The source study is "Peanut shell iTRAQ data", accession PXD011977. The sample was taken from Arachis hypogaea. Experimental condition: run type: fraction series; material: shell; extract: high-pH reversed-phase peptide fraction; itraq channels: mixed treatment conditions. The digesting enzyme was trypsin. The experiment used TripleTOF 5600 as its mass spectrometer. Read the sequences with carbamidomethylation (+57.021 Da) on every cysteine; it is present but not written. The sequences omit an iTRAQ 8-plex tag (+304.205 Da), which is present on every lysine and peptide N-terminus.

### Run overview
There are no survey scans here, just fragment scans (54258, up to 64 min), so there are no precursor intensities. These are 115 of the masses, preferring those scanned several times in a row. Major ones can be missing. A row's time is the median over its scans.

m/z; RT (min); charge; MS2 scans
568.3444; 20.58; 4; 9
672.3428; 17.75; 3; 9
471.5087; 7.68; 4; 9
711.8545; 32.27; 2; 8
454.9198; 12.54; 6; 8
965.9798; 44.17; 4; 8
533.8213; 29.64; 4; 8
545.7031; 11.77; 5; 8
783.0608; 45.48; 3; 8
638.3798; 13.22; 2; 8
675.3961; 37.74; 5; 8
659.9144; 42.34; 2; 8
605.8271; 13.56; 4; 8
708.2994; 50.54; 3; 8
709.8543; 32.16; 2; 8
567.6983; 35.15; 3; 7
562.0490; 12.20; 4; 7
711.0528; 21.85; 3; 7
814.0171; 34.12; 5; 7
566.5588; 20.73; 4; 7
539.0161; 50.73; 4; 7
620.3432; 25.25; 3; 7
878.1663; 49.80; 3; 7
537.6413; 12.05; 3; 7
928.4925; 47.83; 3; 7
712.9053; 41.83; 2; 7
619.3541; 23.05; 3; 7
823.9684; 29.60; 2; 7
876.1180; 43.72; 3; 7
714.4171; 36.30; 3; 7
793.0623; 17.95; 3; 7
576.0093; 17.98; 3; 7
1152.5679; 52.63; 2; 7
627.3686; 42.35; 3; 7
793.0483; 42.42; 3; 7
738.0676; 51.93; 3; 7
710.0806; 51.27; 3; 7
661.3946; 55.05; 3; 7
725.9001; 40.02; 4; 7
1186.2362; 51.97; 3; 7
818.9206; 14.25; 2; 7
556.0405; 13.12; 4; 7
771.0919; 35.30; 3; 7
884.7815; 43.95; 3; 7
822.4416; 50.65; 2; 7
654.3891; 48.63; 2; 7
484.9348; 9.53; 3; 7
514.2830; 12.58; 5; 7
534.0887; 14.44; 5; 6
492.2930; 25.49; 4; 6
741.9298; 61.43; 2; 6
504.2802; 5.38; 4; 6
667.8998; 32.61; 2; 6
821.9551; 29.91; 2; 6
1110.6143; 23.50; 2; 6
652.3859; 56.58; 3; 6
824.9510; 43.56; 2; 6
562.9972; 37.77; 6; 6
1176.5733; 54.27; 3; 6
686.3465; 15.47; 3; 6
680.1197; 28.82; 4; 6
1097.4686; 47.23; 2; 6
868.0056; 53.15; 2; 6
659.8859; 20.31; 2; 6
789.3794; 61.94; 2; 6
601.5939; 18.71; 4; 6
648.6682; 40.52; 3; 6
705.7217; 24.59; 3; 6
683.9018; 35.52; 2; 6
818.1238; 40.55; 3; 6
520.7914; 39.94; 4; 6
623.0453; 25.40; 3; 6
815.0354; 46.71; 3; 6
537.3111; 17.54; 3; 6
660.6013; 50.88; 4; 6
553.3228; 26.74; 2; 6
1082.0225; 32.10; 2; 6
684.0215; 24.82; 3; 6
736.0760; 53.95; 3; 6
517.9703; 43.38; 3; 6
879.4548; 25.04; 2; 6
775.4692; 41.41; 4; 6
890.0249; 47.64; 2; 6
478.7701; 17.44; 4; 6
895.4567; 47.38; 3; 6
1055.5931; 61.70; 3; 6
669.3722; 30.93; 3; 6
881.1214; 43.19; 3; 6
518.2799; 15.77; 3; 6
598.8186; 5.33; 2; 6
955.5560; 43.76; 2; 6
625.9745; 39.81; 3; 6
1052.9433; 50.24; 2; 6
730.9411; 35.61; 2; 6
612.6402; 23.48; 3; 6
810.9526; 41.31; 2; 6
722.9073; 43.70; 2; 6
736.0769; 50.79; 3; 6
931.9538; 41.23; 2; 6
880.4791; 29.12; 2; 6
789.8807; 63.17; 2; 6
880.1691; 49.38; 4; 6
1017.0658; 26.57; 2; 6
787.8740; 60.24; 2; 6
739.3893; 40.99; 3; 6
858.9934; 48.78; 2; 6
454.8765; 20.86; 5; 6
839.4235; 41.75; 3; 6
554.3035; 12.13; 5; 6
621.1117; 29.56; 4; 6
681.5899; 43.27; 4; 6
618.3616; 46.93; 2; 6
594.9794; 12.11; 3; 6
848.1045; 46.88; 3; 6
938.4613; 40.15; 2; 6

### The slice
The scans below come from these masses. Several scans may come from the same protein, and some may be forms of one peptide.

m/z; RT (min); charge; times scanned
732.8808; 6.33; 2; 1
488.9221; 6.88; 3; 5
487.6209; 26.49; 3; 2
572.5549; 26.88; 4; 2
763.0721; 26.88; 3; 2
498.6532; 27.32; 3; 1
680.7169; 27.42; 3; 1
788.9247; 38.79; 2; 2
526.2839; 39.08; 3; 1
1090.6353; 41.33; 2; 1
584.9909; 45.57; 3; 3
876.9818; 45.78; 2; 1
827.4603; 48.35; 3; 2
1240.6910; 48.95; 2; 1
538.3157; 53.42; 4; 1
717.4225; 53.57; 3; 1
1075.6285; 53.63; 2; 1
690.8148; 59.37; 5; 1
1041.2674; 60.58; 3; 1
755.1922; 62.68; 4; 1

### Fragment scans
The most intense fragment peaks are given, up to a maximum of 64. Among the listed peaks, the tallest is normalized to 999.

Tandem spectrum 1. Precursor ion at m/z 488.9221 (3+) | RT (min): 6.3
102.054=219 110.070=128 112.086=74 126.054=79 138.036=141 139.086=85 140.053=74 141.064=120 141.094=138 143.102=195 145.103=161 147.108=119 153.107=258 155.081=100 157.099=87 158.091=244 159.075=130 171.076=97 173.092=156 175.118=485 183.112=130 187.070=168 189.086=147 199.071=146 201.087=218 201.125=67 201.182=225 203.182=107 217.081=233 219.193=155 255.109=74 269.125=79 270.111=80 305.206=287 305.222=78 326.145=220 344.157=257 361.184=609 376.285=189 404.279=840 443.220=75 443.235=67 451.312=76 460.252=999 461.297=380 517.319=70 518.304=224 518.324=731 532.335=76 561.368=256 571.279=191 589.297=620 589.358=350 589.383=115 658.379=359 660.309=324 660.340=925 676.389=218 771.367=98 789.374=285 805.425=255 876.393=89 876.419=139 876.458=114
What each peak is: 175.118 is y1, 361.184 is y3, 460.252 is y4, 589.297 is y5, 660.340 is y6, 789.374 is y7, 876.419 is y8, 404.279 is b1, 461.297 is b2, 518.324 is b3, 589.358 is b4, 676.389 is b5, 805.425 is b6, 876.458 is b7, 158.091 is y1-NH3, 344.157 is y3-NH3, 443.220 is y4-NH3, 571.279 is y5-H2O, 771.367 is y7-H2O, 658.379 is b5-H2O, 376.285 is a1, 561.368 is a4, 141.064 is int. AS-H2O, 159.075 is int. AS, 173.092 is int. EA-CO, 187.070 is int. GE, 189.086 is int. SE-CO, 199.071 is int. SE-H2O, 201.087 is int. EA, 217.081 is int. SE, 102.054 is imm. E, 112.086 is imm. R-NH3
What it could be:
1. VGGASEAEVGER 99%

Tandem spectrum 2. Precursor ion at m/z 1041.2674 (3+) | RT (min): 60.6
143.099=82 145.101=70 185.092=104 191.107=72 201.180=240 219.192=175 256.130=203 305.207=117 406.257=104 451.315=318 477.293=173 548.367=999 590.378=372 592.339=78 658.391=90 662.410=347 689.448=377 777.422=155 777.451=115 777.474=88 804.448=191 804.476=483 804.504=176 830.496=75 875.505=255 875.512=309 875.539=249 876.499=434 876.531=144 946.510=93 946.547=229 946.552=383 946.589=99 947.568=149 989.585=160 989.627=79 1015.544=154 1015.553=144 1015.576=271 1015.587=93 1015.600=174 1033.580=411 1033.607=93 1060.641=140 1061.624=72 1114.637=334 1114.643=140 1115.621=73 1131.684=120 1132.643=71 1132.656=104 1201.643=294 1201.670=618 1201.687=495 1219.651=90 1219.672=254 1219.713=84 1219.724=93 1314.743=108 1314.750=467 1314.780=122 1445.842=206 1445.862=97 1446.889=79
What each peak is: 451.315 is y1, 548.367 is y2, 662.410 is y3, 777.451 is y4, 876.499 is y5, 989.585 is y6, 1060.641 is y7, 1131.684 is y8, 406.257 is b1, 477.293 is b2, 590.378 is b3, 689.448 is b4, 804.476 is b5, 875.512 is b6, 946.552 is b7, 1033.580 is b8, 1132.656 is b9, 1219.672 is b10, 1445.842 is b12, 1115.621 is y19-NH3++, 1314.743 is y23-NH3++, 1015.576 is b8-H2O, 1114.643 is b9-H2O, 1201.670 is b10-H2O, 1314.750 is b11-H2O
What it could be:
1. TALVDAASVSLLLTTTEAAIVDNPK 99%

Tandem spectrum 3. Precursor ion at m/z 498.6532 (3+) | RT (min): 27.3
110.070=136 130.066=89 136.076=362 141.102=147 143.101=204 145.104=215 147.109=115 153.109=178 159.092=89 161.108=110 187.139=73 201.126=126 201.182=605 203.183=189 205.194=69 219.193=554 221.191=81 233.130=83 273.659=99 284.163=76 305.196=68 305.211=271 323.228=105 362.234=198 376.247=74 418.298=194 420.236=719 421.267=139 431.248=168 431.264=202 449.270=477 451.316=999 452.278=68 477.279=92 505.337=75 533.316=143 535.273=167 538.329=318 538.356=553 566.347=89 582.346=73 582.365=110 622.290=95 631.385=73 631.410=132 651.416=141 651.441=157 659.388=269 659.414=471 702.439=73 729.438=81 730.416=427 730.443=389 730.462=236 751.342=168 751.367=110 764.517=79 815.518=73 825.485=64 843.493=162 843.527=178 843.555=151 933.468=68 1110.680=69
What each peak is: 451.316 is y1, 538.356 is y2, 651.441 is y3, 764.517 is y4, 362.234 is b1, 449.270 is b2, 659.414 is b4, 730.443 is b5, 843.527 is b6, 431.248 is b2-H2O, 421.267 is a2, 631.410 is a4
What it could be:
1. GSPLALLSK 99%

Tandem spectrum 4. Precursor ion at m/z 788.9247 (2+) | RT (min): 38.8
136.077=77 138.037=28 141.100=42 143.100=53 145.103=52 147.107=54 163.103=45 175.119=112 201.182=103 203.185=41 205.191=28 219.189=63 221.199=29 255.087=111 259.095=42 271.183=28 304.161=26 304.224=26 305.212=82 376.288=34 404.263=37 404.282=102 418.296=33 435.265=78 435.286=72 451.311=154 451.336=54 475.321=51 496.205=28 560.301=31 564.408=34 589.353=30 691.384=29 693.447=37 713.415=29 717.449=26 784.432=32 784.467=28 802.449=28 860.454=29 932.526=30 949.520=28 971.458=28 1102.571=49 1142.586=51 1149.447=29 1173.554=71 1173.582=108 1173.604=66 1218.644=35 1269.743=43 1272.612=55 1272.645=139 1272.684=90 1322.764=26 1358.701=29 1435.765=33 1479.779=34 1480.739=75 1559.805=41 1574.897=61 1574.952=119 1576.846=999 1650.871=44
What each peak is: 175.119 is y1, 435.265 is y3, 1173.582 is y9, 404.282 is b1, 475.321 is b2, 589.353 is b3, 1142.586 is b7, 971.458 is y7-NH3, 1272.612 is b8-NH3, 376.288 is a1, 1576.846 is precursor, 136.077 is imm. Y, 305.212 is tag ion
What it could be:
1. VANQFYDFIR 98%

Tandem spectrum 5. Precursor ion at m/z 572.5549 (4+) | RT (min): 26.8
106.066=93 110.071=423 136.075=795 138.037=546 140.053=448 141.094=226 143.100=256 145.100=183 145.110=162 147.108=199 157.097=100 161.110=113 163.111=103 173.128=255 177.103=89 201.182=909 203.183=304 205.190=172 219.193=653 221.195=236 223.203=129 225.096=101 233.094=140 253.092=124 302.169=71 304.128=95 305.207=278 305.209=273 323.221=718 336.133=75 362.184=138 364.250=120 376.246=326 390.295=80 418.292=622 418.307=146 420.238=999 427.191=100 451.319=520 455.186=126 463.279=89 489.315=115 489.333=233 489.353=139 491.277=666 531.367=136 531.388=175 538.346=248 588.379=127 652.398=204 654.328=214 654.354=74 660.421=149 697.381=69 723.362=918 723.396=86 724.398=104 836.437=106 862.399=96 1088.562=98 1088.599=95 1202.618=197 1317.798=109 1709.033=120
What each peak is: 451.319 is y1, 538.346 is y2, 418.292 is b1, 531.388 is b2, 660.421 is b3, 390.295 is a1, 305.209 is tag ion
What it could be:
1. LLEQDNDNLGFDASK 90%

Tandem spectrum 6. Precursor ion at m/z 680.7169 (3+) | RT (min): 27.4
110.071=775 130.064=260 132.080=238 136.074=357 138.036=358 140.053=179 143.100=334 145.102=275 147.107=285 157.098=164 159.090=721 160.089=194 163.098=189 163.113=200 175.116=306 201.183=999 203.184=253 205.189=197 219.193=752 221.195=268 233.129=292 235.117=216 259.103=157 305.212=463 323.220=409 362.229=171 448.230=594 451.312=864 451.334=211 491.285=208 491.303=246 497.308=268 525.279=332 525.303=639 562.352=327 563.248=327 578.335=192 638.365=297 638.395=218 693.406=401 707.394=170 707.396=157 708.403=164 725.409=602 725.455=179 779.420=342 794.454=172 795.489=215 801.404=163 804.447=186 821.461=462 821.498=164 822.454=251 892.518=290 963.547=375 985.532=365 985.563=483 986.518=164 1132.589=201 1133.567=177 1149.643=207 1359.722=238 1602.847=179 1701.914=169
What each peak is: 451.312 is y1, 693.406 is y3, 794.454 is y4, 362.229 is b1, 525.303 is b2, 638.365 is b3, 725.409 is b4, 822.454 is b5, 985.532 is b6, 1132.589 is b7, 562.352 is y2-NH3, 707.396 is b4-H2O, 804.447 is b5-H2O, 497.308 is a2, 136.074 is imm. Y, 708.403 is b4-H2O 13C
What it could be:
1. GYISPYFITNQK at M+1 90%

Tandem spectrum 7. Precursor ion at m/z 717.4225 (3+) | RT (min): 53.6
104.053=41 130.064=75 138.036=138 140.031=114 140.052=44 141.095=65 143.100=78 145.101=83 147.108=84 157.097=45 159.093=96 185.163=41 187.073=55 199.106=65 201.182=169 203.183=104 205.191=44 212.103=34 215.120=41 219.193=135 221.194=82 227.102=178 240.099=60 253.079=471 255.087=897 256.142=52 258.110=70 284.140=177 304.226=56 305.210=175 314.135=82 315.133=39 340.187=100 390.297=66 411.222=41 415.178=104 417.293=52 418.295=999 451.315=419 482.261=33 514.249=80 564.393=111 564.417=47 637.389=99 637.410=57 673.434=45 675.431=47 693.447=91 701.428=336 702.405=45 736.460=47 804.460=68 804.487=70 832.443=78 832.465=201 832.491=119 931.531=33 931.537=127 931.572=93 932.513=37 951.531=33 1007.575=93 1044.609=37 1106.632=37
What each peak is: 451.315 is y1, 564.393 is y2, 693.447 is y3, 1007.575 is y6, 1106.632 is y7, 418.295 is b1, 701.428 is b3, 832.465 is b4, 931.537 is b5, 1044.609 is b6, 675.431 is y3-H2O, 804.487 is y4-NH3, 390.297 is a1, 673.434 is a3, 415.178 is int. PWM, 514.249 is int. PWMV, 104.053 is imm. M, 159.093 is imm. W, 305.210 is tag ion
What it could be:
1. IPWMVIVGEQEIK 99%

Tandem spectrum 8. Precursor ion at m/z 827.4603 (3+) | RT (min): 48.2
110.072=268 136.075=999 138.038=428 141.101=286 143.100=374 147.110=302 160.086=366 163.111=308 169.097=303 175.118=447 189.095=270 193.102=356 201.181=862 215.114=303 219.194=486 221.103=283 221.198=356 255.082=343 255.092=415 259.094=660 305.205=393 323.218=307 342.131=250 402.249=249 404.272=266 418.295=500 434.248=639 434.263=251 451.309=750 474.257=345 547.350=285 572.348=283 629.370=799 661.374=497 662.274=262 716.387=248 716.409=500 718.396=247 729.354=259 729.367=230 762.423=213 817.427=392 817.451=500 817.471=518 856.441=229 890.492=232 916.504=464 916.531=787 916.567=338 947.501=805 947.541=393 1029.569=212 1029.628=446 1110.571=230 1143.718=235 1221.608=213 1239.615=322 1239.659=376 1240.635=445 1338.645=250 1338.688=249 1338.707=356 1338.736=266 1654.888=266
What each peak is: 175.118 is y1, 402.249 is y4, 572.348 is y6, 629.370 is y7, 716.409 is y8, 817.451 is y9, 916.531 is y10, 434.248 is b1, 547.350 is b2, 661.374 is b3, 762.423 is b4, 890.492 is b5, 947.501 is b6, 1110.571 is b7, 1239.615 is b8, 1338.688 is b9, 215.114 is y2-NH3, 1221.608 is b8-H2O, 136.075 is imm. Y
What it could be:
1. ELNTQGYEVILVTSGAVGLGR 99%

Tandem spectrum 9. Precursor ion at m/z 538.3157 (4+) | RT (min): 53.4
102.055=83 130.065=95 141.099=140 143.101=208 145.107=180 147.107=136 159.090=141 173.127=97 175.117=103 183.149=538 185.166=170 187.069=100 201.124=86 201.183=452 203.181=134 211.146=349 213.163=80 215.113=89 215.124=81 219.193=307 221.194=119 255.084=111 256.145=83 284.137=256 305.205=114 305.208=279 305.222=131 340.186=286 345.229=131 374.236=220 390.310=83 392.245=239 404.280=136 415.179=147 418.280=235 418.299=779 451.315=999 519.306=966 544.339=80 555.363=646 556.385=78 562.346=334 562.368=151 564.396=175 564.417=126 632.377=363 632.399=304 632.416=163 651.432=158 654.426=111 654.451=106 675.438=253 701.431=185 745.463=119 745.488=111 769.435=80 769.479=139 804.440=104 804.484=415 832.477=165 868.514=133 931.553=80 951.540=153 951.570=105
Same neutral mass as scan 7, in a different charge state and at about the same time. The peaks in common include that scan's b1, b3, b4, b5, y1 and y2.
What each peak is: 451.315 is y1, 564.396 is y2, 418.299 is b1, 701.431 is b3, 832.477 is b4, 931.553 is b5, 675.438 is y3-H2O, 804.484 is y4-NH3, 415.179 is int. PWM, 102.055 is imm. E, 159.090 is imm. W
What it could be:
1. IPWMVIVGEQEIK 99%

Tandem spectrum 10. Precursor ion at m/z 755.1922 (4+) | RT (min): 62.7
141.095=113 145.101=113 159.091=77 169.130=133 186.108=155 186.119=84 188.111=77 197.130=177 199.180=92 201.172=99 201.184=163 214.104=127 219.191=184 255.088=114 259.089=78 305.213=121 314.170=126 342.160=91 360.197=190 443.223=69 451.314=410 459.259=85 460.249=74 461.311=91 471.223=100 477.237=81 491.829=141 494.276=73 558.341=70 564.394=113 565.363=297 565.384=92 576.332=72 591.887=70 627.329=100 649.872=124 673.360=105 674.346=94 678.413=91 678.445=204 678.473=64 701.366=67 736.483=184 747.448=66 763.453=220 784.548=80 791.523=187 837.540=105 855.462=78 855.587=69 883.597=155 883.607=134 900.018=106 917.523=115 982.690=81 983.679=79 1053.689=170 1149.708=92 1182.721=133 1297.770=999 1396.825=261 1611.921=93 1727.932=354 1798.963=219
What each peak is: 451.314 is y1, 565.363 is y2, 678.445 is y3, 791.523 is y4, 461.311 is b1, 784.548 is b4, 883.607 is b5, 982.690 is b6, 491.829 is b6++, 1053.689 is b7, 1182.721 is b8, 591.887 is b8++, 1297.770 is b9, 1396.825 is b10, 763.453 is b11++, 1727.932 is b13, 1798.963 is b14, 855.462 is b13-H2O++, 305.213 is tag ion
What it could be:
1. RPLLVVAEDVESDALAMLILNK 99%

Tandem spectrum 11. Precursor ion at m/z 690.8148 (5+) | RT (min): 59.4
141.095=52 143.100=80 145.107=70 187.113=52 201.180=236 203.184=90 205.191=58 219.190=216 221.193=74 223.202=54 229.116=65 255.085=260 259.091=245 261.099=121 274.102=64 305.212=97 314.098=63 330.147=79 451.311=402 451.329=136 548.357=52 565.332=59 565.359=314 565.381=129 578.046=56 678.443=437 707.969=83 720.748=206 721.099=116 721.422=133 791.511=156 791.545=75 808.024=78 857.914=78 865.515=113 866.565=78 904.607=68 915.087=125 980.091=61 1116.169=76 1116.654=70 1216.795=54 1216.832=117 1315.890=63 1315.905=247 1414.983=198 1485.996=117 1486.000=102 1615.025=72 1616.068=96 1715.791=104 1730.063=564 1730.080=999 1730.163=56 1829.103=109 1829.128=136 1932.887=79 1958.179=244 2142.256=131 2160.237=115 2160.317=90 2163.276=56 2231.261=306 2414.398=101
Relative to scan 10, this peptide measures about 432.30 Da heavier. The peaks in common include scan 10's y1, y2 and y3. Shifted by that mass: scan 10's b4 to 1216.832 (b5 here), b5 to 1315.905 (b6 here), b6 to 1414.983 (b7 here), b7 to 1486.000 (b8 here), b8 to 1615.025 (b9 here).
What each peak is: 451.311 is y1, 565.359 is y2, 678.443 is y3, 791.545 is y4, 904.607 is y5, 1216.832 is b5, 1315.905 is b6, 1414.983 is b7, 1486.000 is b8, 1615.025 is b9, 808.024 is b9++, 1730.080 is b10, 1829.128 is b11, 915.087 is b11++, 1958.179 is b12, 2160.237 is b14, 720.748 is b14+++, 2231.261 is b15, 2142.256 is b14-H2O, 229.116 is int. VE, 274.102 is int. SDA, 305.212 is tag ion
What it could be:
1. KRPLLVVAEDVESDALAMLILNK 99%

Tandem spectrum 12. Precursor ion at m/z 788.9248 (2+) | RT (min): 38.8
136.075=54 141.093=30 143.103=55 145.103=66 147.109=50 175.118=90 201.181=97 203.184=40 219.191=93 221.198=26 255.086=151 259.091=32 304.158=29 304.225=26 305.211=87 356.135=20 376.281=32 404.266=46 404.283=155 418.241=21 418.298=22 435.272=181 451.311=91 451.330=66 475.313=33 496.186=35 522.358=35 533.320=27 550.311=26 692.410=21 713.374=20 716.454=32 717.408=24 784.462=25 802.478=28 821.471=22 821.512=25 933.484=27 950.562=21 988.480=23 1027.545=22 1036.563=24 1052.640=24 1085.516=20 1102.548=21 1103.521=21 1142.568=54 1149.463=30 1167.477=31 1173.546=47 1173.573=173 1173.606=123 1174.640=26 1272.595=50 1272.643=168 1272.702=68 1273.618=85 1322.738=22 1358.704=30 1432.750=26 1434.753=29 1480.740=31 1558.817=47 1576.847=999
Same precursor as scan 4 and at about the same time. The peaks in common include scan 4's b1, b2, b7, y1, y3 and y9.
What each peak is: 175.118 is y1, 435.272 is y3, 713.374 is y5, 988.480 is y7, 1102.548 is y8, 1173.573 is y9, 404.283 is b1, 475.313 is b2, 717.408 is b4, 1027.545 is b6, 1142.568 is b7, 418.241 is y3-NH3, 1085.516 is y8-NH3, 1272.643 is b8-NH3, 376.281 is a1, 1576.847 is precursor, 136.075 is imm. Y, 305.211 is tag ion
What it could be:
1. VANQFYDFIR 99%

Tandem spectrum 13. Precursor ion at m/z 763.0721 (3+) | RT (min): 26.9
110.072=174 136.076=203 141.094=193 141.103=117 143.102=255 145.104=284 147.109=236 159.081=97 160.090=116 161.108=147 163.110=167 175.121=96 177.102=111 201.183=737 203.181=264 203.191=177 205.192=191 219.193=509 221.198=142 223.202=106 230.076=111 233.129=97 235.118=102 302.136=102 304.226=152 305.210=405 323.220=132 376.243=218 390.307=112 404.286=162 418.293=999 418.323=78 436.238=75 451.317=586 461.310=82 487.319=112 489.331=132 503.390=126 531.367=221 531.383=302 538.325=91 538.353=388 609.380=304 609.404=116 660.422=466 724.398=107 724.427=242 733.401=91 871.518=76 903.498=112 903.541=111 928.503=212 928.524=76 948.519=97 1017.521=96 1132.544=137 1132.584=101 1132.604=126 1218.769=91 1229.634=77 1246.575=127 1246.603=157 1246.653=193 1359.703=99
The same neutral mass as scan 5, in a different charge state and at about the same time. Recurring here: scan 5's b1, b2, b3, y1 and y2.
What each peak is: 451.317 is y1, 538.353 is y2, 609.380 is y3, 724.427 is y4, 436.238 is y5++, 928.503 is y6, 418.293 is b1, 531.383 is b2, 660.422 is b3, 903.498 is b5, 1132.584 is b7, 1246.603 is b8, 1359.703 is b9, 390.307 is a1, 503.390 is a2, 305.210 is tag ion
What it could be:
1. LLEQDNDNLGFDASK 99%

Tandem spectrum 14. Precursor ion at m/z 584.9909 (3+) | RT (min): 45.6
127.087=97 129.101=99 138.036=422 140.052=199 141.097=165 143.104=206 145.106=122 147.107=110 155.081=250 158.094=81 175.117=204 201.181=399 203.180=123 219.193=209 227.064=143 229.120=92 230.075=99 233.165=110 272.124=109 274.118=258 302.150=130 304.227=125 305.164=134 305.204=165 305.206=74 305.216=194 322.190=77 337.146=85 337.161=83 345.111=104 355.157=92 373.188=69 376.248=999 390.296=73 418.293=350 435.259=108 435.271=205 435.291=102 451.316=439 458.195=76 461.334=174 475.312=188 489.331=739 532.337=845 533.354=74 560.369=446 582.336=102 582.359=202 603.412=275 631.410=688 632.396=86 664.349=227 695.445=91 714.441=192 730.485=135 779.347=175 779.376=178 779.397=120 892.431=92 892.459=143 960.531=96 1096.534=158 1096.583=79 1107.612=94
What each peak is: 175.117 is y1, 322.190 is y2, 435.271 is y3, 664.349 is y5, 779.376 is y6, 892.459 is y7, 1096.534 is y9, 376.248 is b1, 489.331 is b2, 560.369 is b3, 714.441 is b5, 158.094 is y1-NH3, 305.164 is y2-NH3, 461.334 is a2, 302.150 is int. PGF, 373.188 is int. APGF
What it could be:
1. ALAPGFLDNDLFR 99%

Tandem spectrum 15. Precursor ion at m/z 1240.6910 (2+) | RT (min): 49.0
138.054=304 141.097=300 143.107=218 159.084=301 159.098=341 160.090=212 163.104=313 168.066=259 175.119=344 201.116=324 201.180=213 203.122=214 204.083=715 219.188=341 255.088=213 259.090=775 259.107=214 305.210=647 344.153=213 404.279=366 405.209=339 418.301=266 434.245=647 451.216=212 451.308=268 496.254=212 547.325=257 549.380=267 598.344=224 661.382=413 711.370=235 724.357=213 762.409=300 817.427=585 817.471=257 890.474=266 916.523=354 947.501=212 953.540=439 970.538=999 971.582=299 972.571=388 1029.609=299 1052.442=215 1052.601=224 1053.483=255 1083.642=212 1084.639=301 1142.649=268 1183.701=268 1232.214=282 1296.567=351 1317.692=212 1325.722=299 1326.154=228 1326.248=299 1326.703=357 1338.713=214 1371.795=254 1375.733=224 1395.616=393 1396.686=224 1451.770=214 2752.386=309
Same neutral mass as scan 8, at another charge. Recurring here: that scan's b3, b6, y1 and y10.
What each peak is: 175.119 is y1, 916.523 is y10, 1029.609 is y11, 661.382 is b3, 947.501 is b6, 1451.770 is b10
What it could be:
1. ELNTQGYEVILVTSGAVGLGR 90%

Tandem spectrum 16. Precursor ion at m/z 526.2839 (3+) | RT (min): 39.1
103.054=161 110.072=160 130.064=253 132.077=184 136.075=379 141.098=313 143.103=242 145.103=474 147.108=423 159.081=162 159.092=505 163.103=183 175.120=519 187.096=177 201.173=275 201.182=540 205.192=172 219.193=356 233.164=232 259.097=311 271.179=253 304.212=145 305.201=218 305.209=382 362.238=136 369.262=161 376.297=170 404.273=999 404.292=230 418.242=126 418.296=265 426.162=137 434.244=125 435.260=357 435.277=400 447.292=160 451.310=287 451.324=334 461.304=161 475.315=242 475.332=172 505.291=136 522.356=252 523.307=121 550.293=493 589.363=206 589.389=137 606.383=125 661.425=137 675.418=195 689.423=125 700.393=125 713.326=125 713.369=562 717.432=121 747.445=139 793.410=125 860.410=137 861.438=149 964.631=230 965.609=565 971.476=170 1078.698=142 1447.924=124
The same neutral mass as scan 4, at another charge and at about the same time. Shared peaks include scan 4's b1, b2, b3 and y1.
What each peak is: 175.120 is y1, 435.277 is y3, 550.293 is y4, 713.369 is y5, 404.273 is b1, 475.315 is b2, 589.363 is b3, 717.432 is b4, 271.179 is y2-NH3, 418.242 is y3-NH3, 971.476 is y7-NH3, 700.393 is b4-NH3, 136.075 is imm. Y
What it could be:
1. VANQFYDFIR 99%

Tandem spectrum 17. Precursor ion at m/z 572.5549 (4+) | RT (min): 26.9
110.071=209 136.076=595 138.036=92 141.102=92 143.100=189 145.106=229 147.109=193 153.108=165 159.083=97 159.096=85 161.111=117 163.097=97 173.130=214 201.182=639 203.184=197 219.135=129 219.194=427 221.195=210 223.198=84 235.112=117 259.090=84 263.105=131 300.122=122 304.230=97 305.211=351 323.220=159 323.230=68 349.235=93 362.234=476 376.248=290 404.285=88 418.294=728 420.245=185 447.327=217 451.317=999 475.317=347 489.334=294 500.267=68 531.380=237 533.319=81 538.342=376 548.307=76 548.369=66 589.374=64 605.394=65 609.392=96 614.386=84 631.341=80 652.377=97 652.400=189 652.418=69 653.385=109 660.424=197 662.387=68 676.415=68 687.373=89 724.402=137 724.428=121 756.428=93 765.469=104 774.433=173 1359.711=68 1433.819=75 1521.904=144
The same precursor as scan 5 and at about the same time. Shared peaks include scan 5's b1, b2, b3, y1 and y2.
What each peak is: 451.317 is y1, 538.342 is y2, 609.392 is y3, 724.402 is y4, 418.294 is b1, 531.380 is b2, 660.424 is b3, 1359.711 is b9, 305.211 is tag ion
What it could be:
1. LLEQDNDNLGFDASK 99%

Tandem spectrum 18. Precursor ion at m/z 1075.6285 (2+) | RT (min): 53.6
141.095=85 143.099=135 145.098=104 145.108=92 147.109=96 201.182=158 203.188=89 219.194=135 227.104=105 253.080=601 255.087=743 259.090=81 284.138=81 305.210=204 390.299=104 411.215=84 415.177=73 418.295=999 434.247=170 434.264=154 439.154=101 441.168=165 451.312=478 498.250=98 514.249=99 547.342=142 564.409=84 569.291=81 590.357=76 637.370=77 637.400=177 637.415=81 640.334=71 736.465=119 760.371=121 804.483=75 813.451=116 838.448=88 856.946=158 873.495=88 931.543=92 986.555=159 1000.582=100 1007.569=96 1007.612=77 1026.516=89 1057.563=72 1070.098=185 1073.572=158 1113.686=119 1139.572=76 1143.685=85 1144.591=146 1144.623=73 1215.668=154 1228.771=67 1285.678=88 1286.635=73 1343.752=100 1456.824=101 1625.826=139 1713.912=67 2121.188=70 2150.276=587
Same neutral mass as scan 7, in a different charge state and at about the same time. The peaks in common include that scan's b1, b5, y1 and y6.
What each peak is: 451.312 is y1, 564.409 is y2, 1007.569 is y6, 418.295 is b1, 931.543 is b5, 1143.685 is b7, 804.483 is y4-NH3, 390.299 is a1, 415.177 is int. PWM, 514.249 is int. PWMV, 305.210 is tag ion
What it could be:
1. IPWMVIVGEQEIK 90%

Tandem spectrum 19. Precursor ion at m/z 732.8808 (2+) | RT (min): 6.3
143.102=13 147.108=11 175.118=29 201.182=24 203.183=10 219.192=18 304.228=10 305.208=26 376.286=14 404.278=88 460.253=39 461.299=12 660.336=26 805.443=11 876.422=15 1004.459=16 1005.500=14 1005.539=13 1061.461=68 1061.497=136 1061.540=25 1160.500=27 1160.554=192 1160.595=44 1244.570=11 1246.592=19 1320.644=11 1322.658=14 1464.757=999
Same neutral mass as scan 1, in a different charge state and at about the same time. Shared peaks include that scan's b1, b2, b6, y1, y4, y6 and y8.
What each peak is: 175.118 is y1, 460.253 is y4, 660.336 is y6, 876.422 is y8, 1004.459 is y10, 1061.497 is y11, 404.278 is b1, 461.299 is b2, 805.443 is b6, 1005.500 is b8, 376.286 is a1, 1464.757 is precursor
What it could be:
1. VGGASEAEVGER 99%

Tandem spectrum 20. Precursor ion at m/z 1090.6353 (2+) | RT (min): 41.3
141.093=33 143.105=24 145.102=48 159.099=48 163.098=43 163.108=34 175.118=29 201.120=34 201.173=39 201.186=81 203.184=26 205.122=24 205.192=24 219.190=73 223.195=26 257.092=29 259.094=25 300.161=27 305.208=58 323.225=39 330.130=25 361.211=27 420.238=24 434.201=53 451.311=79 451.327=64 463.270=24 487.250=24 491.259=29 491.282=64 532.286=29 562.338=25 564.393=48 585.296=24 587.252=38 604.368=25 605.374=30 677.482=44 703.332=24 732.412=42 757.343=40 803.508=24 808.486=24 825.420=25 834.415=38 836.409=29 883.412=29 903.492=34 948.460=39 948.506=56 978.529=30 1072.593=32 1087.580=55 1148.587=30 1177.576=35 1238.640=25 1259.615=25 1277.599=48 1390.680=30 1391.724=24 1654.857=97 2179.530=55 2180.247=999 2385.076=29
What each peak is: 451.311 is y1, 564.393 is y2, 677.482 is y3, 491.282 is b2, 604.368 is b3, 732.412 is b4, 948.506 is b6, 1148.587 is b8, 1277.599 is b9, 1390.680 is b10, 1259.615 is b9-H2O, 463.270 is a2, 2180.247 is precursor, 305.208 is tag ion
What it could be:
1. GEIQTDAEELLIIK 90%

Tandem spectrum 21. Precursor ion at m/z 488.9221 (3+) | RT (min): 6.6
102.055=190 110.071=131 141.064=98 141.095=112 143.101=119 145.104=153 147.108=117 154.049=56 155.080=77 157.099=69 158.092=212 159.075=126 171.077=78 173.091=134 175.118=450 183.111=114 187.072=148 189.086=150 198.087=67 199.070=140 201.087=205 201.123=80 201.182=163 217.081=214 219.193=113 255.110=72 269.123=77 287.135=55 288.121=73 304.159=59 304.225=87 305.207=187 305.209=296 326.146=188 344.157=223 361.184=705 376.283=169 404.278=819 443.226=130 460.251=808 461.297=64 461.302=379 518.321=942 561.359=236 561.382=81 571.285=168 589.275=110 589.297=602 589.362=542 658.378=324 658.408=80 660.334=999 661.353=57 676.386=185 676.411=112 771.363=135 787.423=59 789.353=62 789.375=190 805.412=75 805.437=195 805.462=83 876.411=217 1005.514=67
The same precursor as scan 1 and at about the same time. Shared peaks include that scan's b6, y1, y3, y4, y5, y6, y7 and y8.
What each peak is: 175.118 is y1, 304.159 is y2, 361.184 is y3, 460.251 is y4, 589.297 is y5, 660.334 is y6, 789.375 is y7, 876.411 is y8, 404.278 is b1, 461.302 is b2, 518.321 is b3, 589.362 is b4, 676.386 is b5, 805.437 is b6, 1005.514 is b8, 158.092 is y1-NH3, 287.135 is y2-NH3, 344.157 is y3-NH3, 443.226 is y4-NH3, 571.285 is y5-H2O, 771.363 is y7-H2O, 658.378 is b5-H2O, 787.423 is b6-H2O, 376.283 is a1, 141.064 is int. AS-H2O, 159.075 is int. AS, 173.091 is int. EA-CO, 187.072 is int. GE, 189.086 is int. SE-CO, 199.070 is int. SE-H2O, 201.087 is int. EA, 217.081 is int. SE, 288.121 is int. ASE, 102.055 is imm. E
What it could be:
1. VGGASEAEVGER 99%

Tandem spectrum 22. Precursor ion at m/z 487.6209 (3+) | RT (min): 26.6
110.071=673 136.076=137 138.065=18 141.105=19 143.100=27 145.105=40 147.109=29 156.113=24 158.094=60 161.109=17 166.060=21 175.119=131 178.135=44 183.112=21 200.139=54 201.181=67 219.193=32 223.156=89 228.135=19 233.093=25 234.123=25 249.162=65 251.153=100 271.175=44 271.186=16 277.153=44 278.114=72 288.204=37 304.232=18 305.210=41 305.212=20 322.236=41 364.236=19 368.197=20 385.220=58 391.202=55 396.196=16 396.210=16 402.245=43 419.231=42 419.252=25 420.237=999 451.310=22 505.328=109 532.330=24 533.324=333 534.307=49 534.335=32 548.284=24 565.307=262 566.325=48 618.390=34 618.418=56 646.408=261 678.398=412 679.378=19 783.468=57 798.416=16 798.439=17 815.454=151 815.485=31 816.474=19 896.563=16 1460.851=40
What each peak is: 175.119 is y1, 288.204 is y2, 402.245 is y3, 565.307 is y4, 678.398 is y5, 815.454 is y6, 420.237 is b1, 533.324 is b2, 646.408 is b3, 783.468 is b4, 896.563 is b5, 158.094 is y1-NH3, 271.175 is y2-NH3, 385.220 is y3-NH3, 548.284 is y4-NH3, 798.416 is y6-NH3, 505.328 is a2, 618.418 is a3, 1460.851 is precursor, 200.139 is int. NL-CO, 223.156 is int. LH-CO, 228.135 is int. NL, 249.162 is int. LY-CO, 251.153 is int. LH, 277.153 is int. LY, 278.114 is int. YN, 364.236 is int. LLH, 110.071 is imm. H, 136.076 is imm. Y, 305.212 is tag ion
What it could be:
1. DLLHLYNLR 99%

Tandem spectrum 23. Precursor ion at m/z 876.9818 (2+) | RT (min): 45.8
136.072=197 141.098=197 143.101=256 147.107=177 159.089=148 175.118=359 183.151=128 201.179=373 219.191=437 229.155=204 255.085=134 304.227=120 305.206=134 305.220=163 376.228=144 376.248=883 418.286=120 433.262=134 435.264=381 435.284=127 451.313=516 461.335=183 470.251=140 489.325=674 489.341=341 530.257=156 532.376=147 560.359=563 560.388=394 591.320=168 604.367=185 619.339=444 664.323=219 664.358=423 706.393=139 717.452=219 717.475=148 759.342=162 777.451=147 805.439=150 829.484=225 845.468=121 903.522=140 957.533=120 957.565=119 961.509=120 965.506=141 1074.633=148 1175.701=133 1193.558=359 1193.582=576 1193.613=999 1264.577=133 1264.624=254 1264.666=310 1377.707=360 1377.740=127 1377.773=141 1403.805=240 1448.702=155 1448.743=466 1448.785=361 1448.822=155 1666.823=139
What each peak is: 175.118 is y1, 1193.582 is y10, 1264.624 is y11, 1377.707 is y12, 376.248 is b1, 461.335 is a2, 532.376 is a3, 530.257 is int. PGFLD
What it could be:
1. ALAPGFLDNDLFR 90%

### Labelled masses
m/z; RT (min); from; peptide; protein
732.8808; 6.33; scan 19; VGGASEAEVGER; Chaperonin CPN60-like 2 (A0A444XD96)
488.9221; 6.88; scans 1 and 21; VGGASEAEVGER; Chaperonin CPN60-like 2 (A0A444XD96)
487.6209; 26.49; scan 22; DLLHLYNLR; Uncharacterized protein (A0A445DRF1)
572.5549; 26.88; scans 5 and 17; LLEQDNDNLGFDASK; Chaperonin CPN60-like 2 (A0A444XD96)
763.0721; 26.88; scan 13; LLEQDNDNLGFDASK; Chaperonin CPN60-like 2 (A0A444XD96)
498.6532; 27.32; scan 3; GSPLALLSK; Histidine--tRNA ligase, cytoplasmic (A0A445DKF6)
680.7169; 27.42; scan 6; GYISPYFITNQK at M+1; Chaperonin CPN60-2 (A0A444XRR8)
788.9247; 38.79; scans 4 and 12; VANQFYDFIR; Uncharacterized protein (A0A445DRF1)
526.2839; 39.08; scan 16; VANQFYDFIR; Uncharacterized protein (A0A445DRF1)
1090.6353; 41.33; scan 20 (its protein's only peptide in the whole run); GEIQTDAEELLIIK; Protein CutA (A0A445BTN8) (rests on one peptide)
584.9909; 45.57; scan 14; ALAPGFLDNDLFR; phospholipid:diacylglycerol acyltransferase (A0A444XGI9)
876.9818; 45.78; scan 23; ALAPGFLDNDLFR; phospholipid:diacylglycerol acyltransferase (A0A444XGI9)
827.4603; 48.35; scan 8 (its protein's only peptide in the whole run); ELNTQGYEVILVTSGAVGLGR; Aspartate/glutamate/uridylate kinase domain-containing protein (A0A445EBI9) (rests on one peptide)
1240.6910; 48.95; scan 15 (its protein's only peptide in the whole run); ELNTQGYEVILVTSGAVGLGR; Aspartate/glutamate/uridylate kinase domain-containing protein (A0A445EBI9) (rests on one peptide)
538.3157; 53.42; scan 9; IPWMVIVGEQEIK; Histidine--tRNA ligase, cytoplasmic (A0A445DKF6)
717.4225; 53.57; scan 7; IPWMVIVGEQEIK; Histidine--tRNA ligase, cytoplasmic (A0A445DKF6)
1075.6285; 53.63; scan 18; IPWMVIVGEQEIK; Histidine--tRNA ligase, cytoplasmic (A0A445DKF6)
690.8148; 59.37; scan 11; KRPLLVVAEDVESDALAMLILNK; Chaperonin CPN60-like 2 (A0A444XD96)
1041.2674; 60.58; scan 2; TALVDAASVSLLLTTTEAAIVDNPK; Chaperonin CPN60-like 2 (A0A444XD96)
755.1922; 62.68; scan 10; RPLLVVAEDVESDALAMLILNK; Chaperonin CPN60-like 2 (A0A444XD96)

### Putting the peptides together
- Scans 1, 2, 5, 10, 11, 13, 17, 19 and 21: 5 peptides of Chaperonin CPN60-like 2 (Ahy_B09g095227, A0A444XD96). These scans cover residues 274-296, 411-422, 499-513 and 533-557 of its 574 residues.
- Scans 3, 7, 9 and 18: 2 peptides of Histidine--tRNA ligase, cytoplasmic (Ahy_A04g021479, A0A445DKF6). These scans cover residues 657-665 and 831-843 of its 875 residues.
- Scans 4, 12, 16 and 22: 2 peptides of Uncharacterized protein (Ahy_A03g011677, A0A445DRF1). These scans cover residues 122-131 and 312-320 of its 917 residues.